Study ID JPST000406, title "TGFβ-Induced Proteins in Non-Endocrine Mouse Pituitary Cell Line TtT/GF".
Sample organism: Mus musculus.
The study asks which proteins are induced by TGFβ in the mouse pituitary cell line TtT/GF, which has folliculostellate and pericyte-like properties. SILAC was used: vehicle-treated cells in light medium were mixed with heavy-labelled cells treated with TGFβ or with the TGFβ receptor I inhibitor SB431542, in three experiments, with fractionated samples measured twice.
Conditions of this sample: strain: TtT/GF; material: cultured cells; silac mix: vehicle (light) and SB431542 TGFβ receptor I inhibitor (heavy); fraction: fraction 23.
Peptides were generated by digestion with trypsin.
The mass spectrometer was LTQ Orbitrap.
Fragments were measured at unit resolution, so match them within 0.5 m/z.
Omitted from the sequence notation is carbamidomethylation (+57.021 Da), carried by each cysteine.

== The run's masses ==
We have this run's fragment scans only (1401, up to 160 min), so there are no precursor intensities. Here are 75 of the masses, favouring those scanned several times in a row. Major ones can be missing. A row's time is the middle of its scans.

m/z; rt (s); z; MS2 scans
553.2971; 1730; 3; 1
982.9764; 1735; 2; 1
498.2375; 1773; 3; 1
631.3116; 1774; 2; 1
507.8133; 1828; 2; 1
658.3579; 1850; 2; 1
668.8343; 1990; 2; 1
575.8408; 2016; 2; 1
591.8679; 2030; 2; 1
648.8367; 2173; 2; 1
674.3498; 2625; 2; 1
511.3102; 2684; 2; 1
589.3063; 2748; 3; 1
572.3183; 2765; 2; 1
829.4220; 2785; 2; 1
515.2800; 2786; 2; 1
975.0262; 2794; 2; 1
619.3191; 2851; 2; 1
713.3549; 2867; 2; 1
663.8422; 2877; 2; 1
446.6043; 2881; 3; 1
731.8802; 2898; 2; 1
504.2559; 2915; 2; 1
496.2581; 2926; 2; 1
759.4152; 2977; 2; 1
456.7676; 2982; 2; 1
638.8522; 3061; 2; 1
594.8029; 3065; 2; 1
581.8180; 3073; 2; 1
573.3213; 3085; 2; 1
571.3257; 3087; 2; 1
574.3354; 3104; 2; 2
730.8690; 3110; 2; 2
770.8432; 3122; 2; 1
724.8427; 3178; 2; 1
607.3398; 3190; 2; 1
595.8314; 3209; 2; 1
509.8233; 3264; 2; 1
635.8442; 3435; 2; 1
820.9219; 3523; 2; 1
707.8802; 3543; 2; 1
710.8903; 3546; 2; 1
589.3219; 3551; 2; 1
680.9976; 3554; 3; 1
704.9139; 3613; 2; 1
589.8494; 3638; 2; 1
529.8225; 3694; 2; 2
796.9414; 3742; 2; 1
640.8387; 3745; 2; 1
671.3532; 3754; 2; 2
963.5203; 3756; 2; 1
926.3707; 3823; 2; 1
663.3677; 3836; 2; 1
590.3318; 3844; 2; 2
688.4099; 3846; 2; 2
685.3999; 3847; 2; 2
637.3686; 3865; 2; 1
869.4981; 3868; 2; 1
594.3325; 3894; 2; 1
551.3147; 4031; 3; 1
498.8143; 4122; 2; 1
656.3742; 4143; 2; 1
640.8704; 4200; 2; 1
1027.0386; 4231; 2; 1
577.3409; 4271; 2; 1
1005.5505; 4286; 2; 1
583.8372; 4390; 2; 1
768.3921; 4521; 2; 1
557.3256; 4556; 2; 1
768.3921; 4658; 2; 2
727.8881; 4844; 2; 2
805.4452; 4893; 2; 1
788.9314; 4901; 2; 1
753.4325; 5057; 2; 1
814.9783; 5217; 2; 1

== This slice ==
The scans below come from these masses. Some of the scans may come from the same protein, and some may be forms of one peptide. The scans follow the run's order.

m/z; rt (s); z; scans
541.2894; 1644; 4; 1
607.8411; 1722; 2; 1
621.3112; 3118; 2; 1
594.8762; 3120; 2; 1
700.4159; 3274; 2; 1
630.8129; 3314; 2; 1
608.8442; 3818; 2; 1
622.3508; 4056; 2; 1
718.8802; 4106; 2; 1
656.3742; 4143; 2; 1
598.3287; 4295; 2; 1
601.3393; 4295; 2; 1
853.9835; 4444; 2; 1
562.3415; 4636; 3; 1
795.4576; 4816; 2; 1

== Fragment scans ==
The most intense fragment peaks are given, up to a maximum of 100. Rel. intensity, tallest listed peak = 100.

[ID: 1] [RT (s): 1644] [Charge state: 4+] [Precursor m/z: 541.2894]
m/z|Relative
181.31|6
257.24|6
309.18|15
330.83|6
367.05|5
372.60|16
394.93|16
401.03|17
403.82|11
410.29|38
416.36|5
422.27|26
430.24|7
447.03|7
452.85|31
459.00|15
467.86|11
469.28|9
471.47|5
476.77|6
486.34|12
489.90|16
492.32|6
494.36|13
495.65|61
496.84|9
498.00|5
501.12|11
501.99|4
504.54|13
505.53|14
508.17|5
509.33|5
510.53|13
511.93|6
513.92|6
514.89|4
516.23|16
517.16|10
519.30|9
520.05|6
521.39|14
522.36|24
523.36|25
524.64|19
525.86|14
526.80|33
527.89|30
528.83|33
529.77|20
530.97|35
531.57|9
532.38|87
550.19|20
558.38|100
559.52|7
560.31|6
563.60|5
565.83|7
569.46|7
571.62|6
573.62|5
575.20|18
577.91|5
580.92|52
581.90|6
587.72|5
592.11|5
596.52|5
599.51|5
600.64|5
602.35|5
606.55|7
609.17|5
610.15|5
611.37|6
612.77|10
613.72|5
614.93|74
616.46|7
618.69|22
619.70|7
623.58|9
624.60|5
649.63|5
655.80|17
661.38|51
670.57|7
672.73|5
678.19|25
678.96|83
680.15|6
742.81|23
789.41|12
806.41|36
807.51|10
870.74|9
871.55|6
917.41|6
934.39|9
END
What it could be:
1. LHHQSQQQQIQQQQLQR[Label:13C(6)] [99%]
Peak labels:
- b9++, 558.38
- y4-H2O or b13-H2O+++, 532.38
- b11++, 678.96
- b10++, 614.93
- b12+++, 495.65
- b14+++, 580.92
- b16+++ or y5-NH3, 661.38
- b10+++, 410.29
- y6, 806.41
- b11+++, 452.85
- y3, 422.27
- y5, 678.19
- b12++, 742.81
- y4, 550.19
- y8++, 524.64
- b4, 516.23
- y2, 309.18
- b8++, 494.36
- y6-NH3, 789.41
- y6++, 403.82
- y7++, 467.86
- y6 isotope, 807.51
- b14++, 870.74
- y7, 934.39

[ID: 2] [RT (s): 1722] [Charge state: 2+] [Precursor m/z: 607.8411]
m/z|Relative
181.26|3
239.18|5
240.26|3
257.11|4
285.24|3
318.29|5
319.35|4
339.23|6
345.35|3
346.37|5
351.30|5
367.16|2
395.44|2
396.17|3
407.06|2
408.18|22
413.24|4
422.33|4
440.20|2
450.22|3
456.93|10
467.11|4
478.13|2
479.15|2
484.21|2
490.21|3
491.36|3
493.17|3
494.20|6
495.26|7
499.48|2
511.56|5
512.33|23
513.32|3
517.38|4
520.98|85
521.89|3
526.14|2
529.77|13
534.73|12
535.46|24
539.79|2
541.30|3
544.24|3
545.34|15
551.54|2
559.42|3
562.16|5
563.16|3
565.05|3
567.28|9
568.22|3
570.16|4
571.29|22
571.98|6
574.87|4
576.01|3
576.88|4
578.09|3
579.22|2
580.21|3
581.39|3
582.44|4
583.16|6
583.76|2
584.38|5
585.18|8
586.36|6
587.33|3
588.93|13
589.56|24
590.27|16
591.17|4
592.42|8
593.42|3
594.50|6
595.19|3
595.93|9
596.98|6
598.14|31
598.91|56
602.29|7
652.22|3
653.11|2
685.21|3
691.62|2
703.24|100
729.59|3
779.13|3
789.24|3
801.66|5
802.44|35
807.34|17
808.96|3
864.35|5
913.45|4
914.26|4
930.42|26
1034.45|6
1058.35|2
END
What it could be:
1. GVQQVTGHGGLR[Label:13C(6)] [99%]
Peak labels:
- y7, 703.24
- y10-H2O++, 520.98
- p-H2O++, 598.91
- y8, 802.44
- y9, 930.42
- b5, 512.33
- y4, 408.18
- b8, 807.34
- y5, 545.34
- y10++, 529.77
- y9-H2O++, 456.93
- y6, 602.29
- b5-NH3, 495.26
- b11, 1034.45
- b5-H2O, 494.20
- b9, 864.35
- y3, 351.30
- a3, 257.11
- b4, 413.24
- y9-NH3, 913.45
- b5 isotope, 513.32
- b4-NH3, 396.17
- a5, 484.21

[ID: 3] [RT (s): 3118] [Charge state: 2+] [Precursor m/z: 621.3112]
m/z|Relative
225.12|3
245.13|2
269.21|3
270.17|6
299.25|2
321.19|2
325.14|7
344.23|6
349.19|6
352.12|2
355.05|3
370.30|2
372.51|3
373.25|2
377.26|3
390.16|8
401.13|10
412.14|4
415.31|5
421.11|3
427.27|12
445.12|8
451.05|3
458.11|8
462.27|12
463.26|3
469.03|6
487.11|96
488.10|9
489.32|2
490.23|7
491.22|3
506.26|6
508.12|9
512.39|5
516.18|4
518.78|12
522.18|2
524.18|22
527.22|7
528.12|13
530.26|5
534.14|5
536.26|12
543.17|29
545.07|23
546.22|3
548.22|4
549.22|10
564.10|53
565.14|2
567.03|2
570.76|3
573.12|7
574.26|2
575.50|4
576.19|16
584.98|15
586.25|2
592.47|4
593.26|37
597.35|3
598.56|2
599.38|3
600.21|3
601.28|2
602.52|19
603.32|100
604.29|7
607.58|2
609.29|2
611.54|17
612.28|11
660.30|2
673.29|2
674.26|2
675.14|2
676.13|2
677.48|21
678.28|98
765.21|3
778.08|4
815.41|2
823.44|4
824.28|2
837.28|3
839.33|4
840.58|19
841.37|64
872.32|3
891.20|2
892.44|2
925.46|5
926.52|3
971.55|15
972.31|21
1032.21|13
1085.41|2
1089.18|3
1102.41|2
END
What it could be:
1. GVLMYGPPGCGK[Label:13C(6)] [99%]
Peak labels:
- y7, 678.28
- y9++, 487.11
- y8, 841.37
- b5, 564.10
- y11++ or a6, 593.26
- y10++, 543.17
- y5, 524.18
- y9, 972.31
- b10, 1032.21
- a5, 536.26
- y4, 427.27
- p-H2O++, 612.28
- b4, 401.13
- b3, 270.17
- b9, 872.32
- b8, 815.41
- y10, 1085.41
- y3-H2O, 352.12
- b5 isotope, 565.14

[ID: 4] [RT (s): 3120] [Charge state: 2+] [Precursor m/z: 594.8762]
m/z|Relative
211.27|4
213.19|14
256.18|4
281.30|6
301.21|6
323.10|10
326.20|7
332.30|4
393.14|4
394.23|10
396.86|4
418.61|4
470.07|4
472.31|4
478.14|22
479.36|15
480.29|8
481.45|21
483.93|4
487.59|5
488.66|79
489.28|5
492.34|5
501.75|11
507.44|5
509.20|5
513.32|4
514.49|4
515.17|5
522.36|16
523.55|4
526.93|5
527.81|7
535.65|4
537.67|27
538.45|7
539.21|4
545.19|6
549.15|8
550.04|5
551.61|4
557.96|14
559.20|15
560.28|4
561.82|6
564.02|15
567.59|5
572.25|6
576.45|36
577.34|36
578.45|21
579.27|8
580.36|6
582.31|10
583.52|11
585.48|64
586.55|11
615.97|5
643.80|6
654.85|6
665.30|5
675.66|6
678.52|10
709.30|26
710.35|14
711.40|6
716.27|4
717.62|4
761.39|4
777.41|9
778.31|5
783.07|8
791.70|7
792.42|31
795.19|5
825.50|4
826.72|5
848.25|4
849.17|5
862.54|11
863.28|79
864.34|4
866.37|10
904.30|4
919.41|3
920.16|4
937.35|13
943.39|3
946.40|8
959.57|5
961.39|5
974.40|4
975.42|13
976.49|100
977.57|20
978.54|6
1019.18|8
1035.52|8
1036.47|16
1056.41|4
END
What it could be:
1. VLIANNGIAAVK[Label:13C(6)] [99%]
Peak labels:
- y10, 976.49
- y9, 863.28
- y10++, 488.66
- p-H2O++, 585.48
- y8, 792.42
- y10 isotope, 977.57
- b11, 1036.47
- y6, 564.02
- b2, 213.19
- b10, 937.35
- y3, 323.10
- y7, 678.52
- y4, 394.23
- b9, 866.37
- b8-H2O, 777.41
- b3, 326.20
- b7-NH3, 665.30
- y9 isotope, 864.34
- b10-H2O, 919.41

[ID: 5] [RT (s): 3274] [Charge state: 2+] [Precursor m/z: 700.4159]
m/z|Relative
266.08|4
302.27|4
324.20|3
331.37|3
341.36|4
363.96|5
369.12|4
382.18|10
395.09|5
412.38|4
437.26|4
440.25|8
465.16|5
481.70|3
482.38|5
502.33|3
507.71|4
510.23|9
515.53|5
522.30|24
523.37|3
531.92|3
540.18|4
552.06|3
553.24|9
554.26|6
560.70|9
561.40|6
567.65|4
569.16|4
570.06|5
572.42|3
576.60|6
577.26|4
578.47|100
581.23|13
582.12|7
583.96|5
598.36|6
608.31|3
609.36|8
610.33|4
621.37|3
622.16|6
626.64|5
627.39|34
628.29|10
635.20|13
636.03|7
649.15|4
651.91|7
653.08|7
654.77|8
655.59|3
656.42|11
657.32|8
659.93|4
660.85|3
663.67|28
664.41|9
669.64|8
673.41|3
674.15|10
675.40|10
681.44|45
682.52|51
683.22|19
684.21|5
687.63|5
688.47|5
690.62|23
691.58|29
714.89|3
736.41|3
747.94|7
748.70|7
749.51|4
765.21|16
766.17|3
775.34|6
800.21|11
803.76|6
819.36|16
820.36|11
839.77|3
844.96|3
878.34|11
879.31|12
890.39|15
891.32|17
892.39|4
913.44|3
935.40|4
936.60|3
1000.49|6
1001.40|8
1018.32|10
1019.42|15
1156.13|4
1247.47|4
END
What it could be:
1. LMHQAALLGQALK[Label:13C(6)] [99%]
Peak labels:
- y11++, 578.47
- p-H2O++, 691.58
- y5, 522.30
- b7, 765.21
- y8, 819.36
- y9, 890.39
- b5, 581.23
- y6, 635.20
- b8, 878.34
- y8 isotope, 820.36
- b3, 382.18
- y10, 1018.32
- a5, 553.24
- b4, 510.23
- y6 isotope, 636.03
- b5 isotope, 582.12
- y4, 465.16
- b3-H2O, 363.96
- y2, 266.08
- b12, 1247.47
- b9, 935.40
- y5 isotope, 523.37
- b9 isotope, 936.60
- b7 isotope, 766.17

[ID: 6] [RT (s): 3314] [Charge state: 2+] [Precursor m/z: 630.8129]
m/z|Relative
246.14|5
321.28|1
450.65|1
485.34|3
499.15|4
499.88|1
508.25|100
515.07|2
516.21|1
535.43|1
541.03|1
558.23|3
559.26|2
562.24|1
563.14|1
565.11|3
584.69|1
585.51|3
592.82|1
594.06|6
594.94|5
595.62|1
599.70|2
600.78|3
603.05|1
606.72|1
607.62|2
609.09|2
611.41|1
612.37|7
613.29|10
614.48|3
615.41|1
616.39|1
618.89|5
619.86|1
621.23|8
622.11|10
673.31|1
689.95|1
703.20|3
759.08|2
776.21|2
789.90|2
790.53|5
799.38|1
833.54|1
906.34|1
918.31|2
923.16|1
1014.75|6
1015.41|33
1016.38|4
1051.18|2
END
What it could be:
1. MNPQSAFFQGK[Label:13C(6)] [99%]
Peak labels:
- y9++, 508.25
- y9, 1015.41
- b6-NH3, 612.37
- b2, 246.14
- y7, 790.53
- y9 isotope, 1016.38
- y6, 703.20
- y4, 485.34
- b5, 558.23
- b7, 776.21

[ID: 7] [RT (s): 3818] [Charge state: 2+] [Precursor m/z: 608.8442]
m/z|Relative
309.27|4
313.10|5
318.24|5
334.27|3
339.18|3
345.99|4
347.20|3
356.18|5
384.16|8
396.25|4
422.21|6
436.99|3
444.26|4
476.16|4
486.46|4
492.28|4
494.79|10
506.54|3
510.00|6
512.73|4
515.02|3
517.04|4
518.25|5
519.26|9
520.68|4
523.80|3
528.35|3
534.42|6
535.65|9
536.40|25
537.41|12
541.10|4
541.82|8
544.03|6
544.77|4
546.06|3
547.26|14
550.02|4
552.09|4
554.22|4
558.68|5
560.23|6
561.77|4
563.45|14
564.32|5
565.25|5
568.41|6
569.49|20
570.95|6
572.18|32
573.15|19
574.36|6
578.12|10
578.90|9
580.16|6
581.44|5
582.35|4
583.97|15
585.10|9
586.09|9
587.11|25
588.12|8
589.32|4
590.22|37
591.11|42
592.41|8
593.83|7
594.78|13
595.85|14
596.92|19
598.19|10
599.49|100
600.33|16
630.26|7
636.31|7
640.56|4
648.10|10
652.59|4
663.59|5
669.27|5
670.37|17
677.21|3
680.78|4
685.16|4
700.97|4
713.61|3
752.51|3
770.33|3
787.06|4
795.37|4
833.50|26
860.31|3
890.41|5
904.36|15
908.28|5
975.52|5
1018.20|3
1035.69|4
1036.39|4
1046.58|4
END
What it could be:
1. AVAAAYTFLQR[Label:13C(6)] [99%]
Peak labels:
- p-H2O++, 599.49
- y6, 833.50
- y4, 569.49
- y5, 670.37
- y7, 904.36
- b6, 547.26
- b7, 648.10
- b5, 384.16
- b7-H2O, 630.26
- y3, 422.21
- b4, 313.10
- b9-H2O, 890.41
- y8, 975.52
- b8, 795.37
- y2, 309.27
- y9, 1046.58

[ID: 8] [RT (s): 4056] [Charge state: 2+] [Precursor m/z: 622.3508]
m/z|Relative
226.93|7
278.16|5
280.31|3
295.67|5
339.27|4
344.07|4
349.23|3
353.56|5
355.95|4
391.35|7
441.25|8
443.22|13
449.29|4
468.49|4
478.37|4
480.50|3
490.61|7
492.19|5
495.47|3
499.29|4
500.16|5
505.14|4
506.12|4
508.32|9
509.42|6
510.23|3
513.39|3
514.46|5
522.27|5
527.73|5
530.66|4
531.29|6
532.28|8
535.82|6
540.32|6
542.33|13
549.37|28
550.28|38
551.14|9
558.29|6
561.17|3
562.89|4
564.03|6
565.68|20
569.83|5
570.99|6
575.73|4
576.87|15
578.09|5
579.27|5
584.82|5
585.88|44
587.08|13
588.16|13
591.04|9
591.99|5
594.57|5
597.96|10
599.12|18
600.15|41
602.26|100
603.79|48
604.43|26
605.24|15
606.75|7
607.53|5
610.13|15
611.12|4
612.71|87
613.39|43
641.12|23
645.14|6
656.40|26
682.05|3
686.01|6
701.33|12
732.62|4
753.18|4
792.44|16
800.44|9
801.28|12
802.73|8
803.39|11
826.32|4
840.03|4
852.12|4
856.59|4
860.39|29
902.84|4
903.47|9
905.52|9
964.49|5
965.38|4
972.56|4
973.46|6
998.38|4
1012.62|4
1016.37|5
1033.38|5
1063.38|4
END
What it could be:
1. AAQLGFGGVYVR[Label:13C(6)] [99%]
Peak labels:
- p-H2O++, 613.39
- y8, 860.39
- y6, 656.40
- y5, 599.12
- y4, 542.33
- b6, 588.16
- y3, 443.22
- b9, 801.28
- y7, 803.39
- b5, 441.25
- y9, 973.46
- b7, 645.14
- b10, 964.49
- b11, 1063.38

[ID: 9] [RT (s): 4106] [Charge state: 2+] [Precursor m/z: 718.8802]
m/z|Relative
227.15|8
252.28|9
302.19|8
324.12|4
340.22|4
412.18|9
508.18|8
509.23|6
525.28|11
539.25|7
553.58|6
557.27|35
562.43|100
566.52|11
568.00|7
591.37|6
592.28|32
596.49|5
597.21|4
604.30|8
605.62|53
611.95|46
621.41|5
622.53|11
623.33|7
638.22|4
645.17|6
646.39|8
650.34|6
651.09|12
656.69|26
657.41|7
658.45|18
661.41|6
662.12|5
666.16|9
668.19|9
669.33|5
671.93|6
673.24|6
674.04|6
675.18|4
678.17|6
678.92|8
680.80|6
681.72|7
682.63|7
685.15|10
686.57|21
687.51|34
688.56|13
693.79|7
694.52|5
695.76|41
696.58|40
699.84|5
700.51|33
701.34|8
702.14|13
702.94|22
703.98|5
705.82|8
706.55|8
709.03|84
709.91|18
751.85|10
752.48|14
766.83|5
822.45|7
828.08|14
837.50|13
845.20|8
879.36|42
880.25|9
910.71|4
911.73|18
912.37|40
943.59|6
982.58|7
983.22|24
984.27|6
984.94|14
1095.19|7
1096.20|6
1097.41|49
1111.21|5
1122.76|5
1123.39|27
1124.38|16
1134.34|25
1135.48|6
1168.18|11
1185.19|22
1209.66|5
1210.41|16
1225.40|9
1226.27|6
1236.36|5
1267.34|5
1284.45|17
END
What it could be:
1. ILLNACCPGWVK[Label:13C(6)] [99%]
Peak labels:
- y10++, 605.62
- y9, 1097.41
- y7, 912.37
- y5, 592.28
- y8, 983.22
- b10, 1185.19
- b11, 1284.45
- y10, 1210.41
- y6, 752.48
- b5, 525.28
- b6, 685.15
- y2, 252.28
- b6-NH3, 668.19
- b2, 227.15
- b7, 845.20
- b5-NH3, 508.18
- y8 isotope, 984.27
- b6-NH3 isotope, 669.33
- b3, 340.22

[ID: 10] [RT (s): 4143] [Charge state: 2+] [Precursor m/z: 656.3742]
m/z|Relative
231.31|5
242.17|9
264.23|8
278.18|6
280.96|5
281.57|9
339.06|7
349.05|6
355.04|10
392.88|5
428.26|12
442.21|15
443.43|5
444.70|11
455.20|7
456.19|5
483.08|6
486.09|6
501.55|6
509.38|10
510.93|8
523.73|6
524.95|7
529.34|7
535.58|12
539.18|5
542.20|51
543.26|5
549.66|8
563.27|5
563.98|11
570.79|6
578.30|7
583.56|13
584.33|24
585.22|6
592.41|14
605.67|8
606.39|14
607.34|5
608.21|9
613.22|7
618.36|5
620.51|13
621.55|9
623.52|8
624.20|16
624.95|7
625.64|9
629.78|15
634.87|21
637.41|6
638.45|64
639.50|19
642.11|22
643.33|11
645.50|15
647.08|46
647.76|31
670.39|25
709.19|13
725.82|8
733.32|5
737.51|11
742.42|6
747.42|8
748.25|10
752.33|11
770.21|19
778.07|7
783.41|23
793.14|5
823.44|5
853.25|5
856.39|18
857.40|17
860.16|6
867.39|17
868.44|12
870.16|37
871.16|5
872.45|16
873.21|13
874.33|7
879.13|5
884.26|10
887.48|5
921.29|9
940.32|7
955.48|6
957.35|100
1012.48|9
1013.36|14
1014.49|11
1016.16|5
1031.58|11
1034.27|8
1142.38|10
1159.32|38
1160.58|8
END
What it could be:
1. GALLSSIQNFQK[Label:13C(6)] [99%]
Peak labels:
- y8, 957.35
- y4, 542.20
- p-H2O++, 647.08
- b11, 1159.32
- y7, 870.16
- y5, 670.39
- y6, 783.41
- b7, 642.11
- b8, 770.21
- b9-NH3, 867.39
- b7-H2O, 624.20
- b5, 442.21
- b10-H2O, 1013.36
- y10++, 592.41
- y3, 428.26
- b9-NH3 isotope, 868.44
- b10, 1031.58
- b10-H2O isotope, 1014.49
- b8-H2O, 752.33
- b4, 355.04
- b9, 884.26
- b11-NH3, 1142.38
- b3, 242.17
- b6, 529.34
- y8-NH3, 940.32
- y2, 280.96
- y7 isotope, 871.16
- y4 isotope, 543.26
- y7-NH3, 853.25

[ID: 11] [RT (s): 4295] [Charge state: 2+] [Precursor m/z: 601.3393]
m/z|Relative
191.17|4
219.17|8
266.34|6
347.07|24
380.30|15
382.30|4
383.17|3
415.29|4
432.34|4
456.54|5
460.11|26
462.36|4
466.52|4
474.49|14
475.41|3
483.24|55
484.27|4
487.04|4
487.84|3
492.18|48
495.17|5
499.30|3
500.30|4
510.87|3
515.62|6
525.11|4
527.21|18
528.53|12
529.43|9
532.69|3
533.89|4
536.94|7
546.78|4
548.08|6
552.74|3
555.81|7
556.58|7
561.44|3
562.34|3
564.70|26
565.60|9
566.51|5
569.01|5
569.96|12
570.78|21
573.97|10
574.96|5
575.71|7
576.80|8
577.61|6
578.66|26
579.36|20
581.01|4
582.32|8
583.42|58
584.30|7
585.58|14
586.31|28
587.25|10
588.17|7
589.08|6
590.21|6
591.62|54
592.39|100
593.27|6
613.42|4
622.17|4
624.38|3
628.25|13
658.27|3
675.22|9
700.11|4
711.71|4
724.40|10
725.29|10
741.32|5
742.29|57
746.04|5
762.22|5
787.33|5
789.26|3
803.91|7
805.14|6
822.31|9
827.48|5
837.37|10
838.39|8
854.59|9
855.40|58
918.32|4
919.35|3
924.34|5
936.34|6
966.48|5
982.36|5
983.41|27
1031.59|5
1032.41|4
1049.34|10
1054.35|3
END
What it could be:
1. AFQINTFNLK[Label:13C(6)] [99%]
Peak labels:
- p-H2O++, 592.39
- y7, 855.40
- y6, 742.29
- y8-H2O++, 483.24
- y8++, 492.18
- y8, 983.41
- b4, 460.11
- b3, 347.07
- y4, 527.21
- y5, 628.25
- b9, 1049.34
- y7-H2O, 837.37
- b7, 822.31
- b6, 675.22
- b8, 936.34
- b8-H2O, 918.32
- b6-NH3, 658.27

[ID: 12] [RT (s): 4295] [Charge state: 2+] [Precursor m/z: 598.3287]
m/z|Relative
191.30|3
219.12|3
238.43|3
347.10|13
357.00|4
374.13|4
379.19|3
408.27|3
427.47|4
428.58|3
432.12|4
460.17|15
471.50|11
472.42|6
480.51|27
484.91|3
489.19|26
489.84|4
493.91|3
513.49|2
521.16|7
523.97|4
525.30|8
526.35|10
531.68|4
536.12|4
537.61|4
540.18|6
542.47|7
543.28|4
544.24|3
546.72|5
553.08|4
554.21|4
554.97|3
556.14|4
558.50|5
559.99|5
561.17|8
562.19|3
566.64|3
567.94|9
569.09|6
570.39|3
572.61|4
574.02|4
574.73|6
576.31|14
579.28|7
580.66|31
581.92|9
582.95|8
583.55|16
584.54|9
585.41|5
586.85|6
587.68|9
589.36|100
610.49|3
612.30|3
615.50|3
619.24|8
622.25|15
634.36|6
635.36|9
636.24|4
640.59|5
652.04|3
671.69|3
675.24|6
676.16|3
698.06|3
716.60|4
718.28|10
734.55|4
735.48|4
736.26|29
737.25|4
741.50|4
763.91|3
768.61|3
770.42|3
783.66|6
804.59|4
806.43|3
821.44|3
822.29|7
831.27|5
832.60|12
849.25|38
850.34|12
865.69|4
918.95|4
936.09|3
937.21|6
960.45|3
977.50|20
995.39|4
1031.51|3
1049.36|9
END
Relative to scan 11, this peptide measures about 6.02 Da lighter. Shared peaks include that scan's b3, b4, b6, b7 and b9. Shifted by that mass: that scan's y4 to 521.16, y5 to 622.25, y6 to 736.26, y7 to 849.25, y8 to 977.50.
What it could be:
1. AFQINTFNLK [99%]
Peak labels:
- p-H2O++, 589.36
- y7, 849.25
- y6, 736.26
- y8++, 489.19
- y8, 977.50
- y5, 622.25
- b4, 460.17
- b3, 347.10
- y7 isotope, 850.34
- y6-H2O, 718.28
- b9, 1049.36
- y4, 521.16
- b7, 822.29
- b6, 675.24
- y6 isotope, 737.25
- a4, 432.12
- y3, 374.13
- y8-NH3, 960.45
- b6 isotope, 676.16
- b9-H2O, 1031.51

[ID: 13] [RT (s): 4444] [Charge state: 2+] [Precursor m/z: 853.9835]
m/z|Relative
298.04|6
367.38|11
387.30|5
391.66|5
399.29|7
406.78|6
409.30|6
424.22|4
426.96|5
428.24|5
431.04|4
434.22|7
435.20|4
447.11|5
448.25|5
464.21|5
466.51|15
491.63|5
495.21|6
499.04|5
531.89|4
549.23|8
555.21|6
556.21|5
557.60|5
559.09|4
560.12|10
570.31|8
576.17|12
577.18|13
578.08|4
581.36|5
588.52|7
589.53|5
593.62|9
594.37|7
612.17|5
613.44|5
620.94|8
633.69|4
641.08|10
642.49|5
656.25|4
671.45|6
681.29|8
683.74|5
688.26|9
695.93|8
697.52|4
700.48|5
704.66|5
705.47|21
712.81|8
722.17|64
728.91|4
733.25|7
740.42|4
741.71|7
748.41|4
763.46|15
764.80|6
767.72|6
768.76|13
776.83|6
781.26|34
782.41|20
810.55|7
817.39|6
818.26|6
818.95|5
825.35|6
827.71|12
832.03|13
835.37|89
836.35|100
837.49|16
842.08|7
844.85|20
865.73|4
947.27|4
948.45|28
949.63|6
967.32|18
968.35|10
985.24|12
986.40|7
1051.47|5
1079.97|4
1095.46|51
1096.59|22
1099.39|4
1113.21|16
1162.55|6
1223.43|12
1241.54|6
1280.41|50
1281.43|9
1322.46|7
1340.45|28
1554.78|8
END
What it could be:
1. GPSGQGQFLIQQVTLK[Label:13C(6)] [99%]
Peak labels:
- y7, 835.37
- y6, 722.17
- y9, 1095.46
- y11, 1280.41
- b13, 1340.45
- y8, 948.45
- y9 isotope, 1096.59
- p-H2O++, 844.85
- b10-H2O, 967.32
- b11, 1113.21
- y5-NH3, 577.18
- y5-H2O, 576.17
- b10, 985.24
- y10 or b12-H2O, 1223.43
- y11++, 641.08
- y11 isotope, 1281.43
- b15, 1554.78
- y5, 594.37
- b13-H2O, 1322.46
- b10 isotope, 986.40
- y7-NH3, 818.26
- b12, 1241.54
- y7-H2O, 817.39
- y8 isotope, 949.63
- b5, 426.96
- y5-NH3 isotope, 578.08

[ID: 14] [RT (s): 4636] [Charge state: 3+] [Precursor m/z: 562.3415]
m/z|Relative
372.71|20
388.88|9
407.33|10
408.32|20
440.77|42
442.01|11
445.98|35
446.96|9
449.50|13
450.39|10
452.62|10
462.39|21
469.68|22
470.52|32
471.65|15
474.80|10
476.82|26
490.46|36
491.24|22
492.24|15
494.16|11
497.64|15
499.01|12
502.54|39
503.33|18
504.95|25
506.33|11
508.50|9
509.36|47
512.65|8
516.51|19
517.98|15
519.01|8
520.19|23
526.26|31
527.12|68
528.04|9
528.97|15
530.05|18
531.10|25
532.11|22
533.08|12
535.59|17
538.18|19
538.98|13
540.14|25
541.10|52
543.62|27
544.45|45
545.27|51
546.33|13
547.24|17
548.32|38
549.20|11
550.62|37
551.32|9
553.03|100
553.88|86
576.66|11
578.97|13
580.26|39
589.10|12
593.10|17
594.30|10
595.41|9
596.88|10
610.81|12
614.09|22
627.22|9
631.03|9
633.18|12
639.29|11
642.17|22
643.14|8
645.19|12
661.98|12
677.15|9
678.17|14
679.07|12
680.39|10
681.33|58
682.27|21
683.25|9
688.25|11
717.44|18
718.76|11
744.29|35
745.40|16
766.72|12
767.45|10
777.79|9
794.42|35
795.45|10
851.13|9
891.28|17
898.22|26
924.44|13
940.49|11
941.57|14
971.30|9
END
What it could be:
1. DIK[Label:13C(6)]PANVFITATGVVK[Label:13C(6)] [99%]
Peak labels:
- b10++, 553.03
- y7, 681.33
- y5, 509.36
- y6, 580.26
- b9++, 502.54
- b8++, 445.98
- y8, 794.42
- b7, 744.29
- y7 isotope, 682.27
- b14++, 717.44
- b7 isotope, 745.40
- y9, 941.57
- b6, 645.19
- y13++, 661.98
- b12++, 639.29
- y8 isotope, 795.45
- b6-H2O, 627.22

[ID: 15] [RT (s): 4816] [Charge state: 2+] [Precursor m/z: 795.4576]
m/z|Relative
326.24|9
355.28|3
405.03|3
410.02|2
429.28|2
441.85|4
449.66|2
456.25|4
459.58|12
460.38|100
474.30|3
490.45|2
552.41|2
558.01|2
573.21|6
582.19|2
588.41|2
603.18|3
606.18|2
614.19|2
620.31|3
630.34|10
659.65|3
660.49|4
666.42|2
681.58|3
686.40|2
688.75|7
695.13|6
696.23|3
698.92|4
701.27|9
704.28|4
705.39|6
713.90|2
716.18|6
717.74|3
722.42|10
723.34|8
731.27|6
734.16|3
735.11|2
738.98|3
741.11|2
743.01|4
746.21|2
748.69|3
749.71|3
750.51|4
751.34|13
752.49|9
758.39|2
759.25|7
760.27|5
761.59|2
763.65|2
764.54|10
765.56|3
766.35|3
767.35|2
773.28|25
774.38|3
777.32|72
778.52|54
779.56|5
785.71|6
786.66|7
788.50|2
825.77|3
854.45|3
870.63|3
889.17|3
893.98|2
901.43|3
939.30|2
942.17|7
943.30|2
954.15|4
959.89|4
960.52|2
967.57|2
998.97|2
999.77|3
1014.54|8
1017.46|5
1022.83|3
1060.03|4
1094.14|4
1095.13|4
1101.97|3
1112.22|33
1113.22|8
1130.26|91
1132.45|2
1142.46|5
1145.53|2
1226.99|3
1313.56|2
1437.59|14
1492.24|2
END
What it could be:
1. ASTNAMLISAGLPPLK[Label:13C(6)] [99%]
Peak labels:
- y4, 460.38
- b12, 1130.26
- b15, 1437.59
- y15-H2O++ or y15-NH3++, 751.34
- y6, 630.34
- y7, 701.27
- y10, 1014.54
- b11, 1017.46
- b9, 889.17
- y9, 901.43
- b6-H2O, 558.01
- b10, 960.52
- y8, 788.50
- y11, 1145.53

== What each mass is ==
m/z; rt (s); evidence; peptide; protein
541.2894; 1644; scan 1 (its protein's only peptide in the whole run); LHHQSQQQQIQQQQLQR[Label:13C(6)]; Med15 (rests on one peptide)
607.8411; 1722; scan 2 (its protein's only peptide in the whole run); GVQQVTGHGGLR[Label:13C(6)]; Ndufa12 (rests on one peptide)
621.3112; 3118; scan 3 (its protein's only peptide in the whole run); GVLMYGPPGCGK[Label:13C(6)]; Psmc4 (rests on one peptide)
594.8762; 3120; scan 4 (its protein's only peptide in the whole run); VLIANNGIAAVK[Label:13C(6)]; Acaca (or a close relative) (rests on one peptide)
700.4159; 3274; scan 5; LMHQAALLGQALK[Label:13C(6)]; Txnrd1
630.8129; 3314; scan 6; MNPQSAFFQGK[Label:13C(6)]; Scp2
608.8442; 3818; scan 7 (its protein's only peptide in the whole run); AVAAAYTFLQR[Label:13C(6)]; P3h4 (rests on one peptide)
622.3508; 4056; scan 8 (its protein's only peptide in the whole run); AAQLGFGGVYVR[Label:13C(6)]; Acad8 (rests on one peptide)
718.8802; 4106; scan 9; ILLNACCPGWVK[Label:13C(6)]; Cbr3
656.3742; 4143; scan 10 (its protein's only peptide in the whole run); GALLSSIQNFQK[Label:13C(6)]; Pxk (rests on one peptide)
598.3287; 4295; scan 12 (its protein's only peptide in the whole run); AFQINTFNLK; Lamp2 (rests on one peptide)
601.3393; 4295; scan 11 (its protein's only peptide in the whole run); AFQINTFNLK[Label:13C(6)]; Lamp2 (rests on one peptide)
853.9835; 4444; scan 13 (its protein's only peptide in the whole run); GPSGQGQFLIQQVTLK[Label:13C(6)]; Mogs (rests on one peptide)
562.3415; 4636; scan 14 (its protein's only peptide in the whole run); DIK[Label:13C(6)]PANVFITATGVVK[Label:13C(6)]; Nek7 (rests on one peptide)
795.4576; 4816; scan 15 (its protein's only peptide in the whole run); ASTNAMLISAGLPPLK[Label:13C(6)]; Dhx15 (rests on one peptide)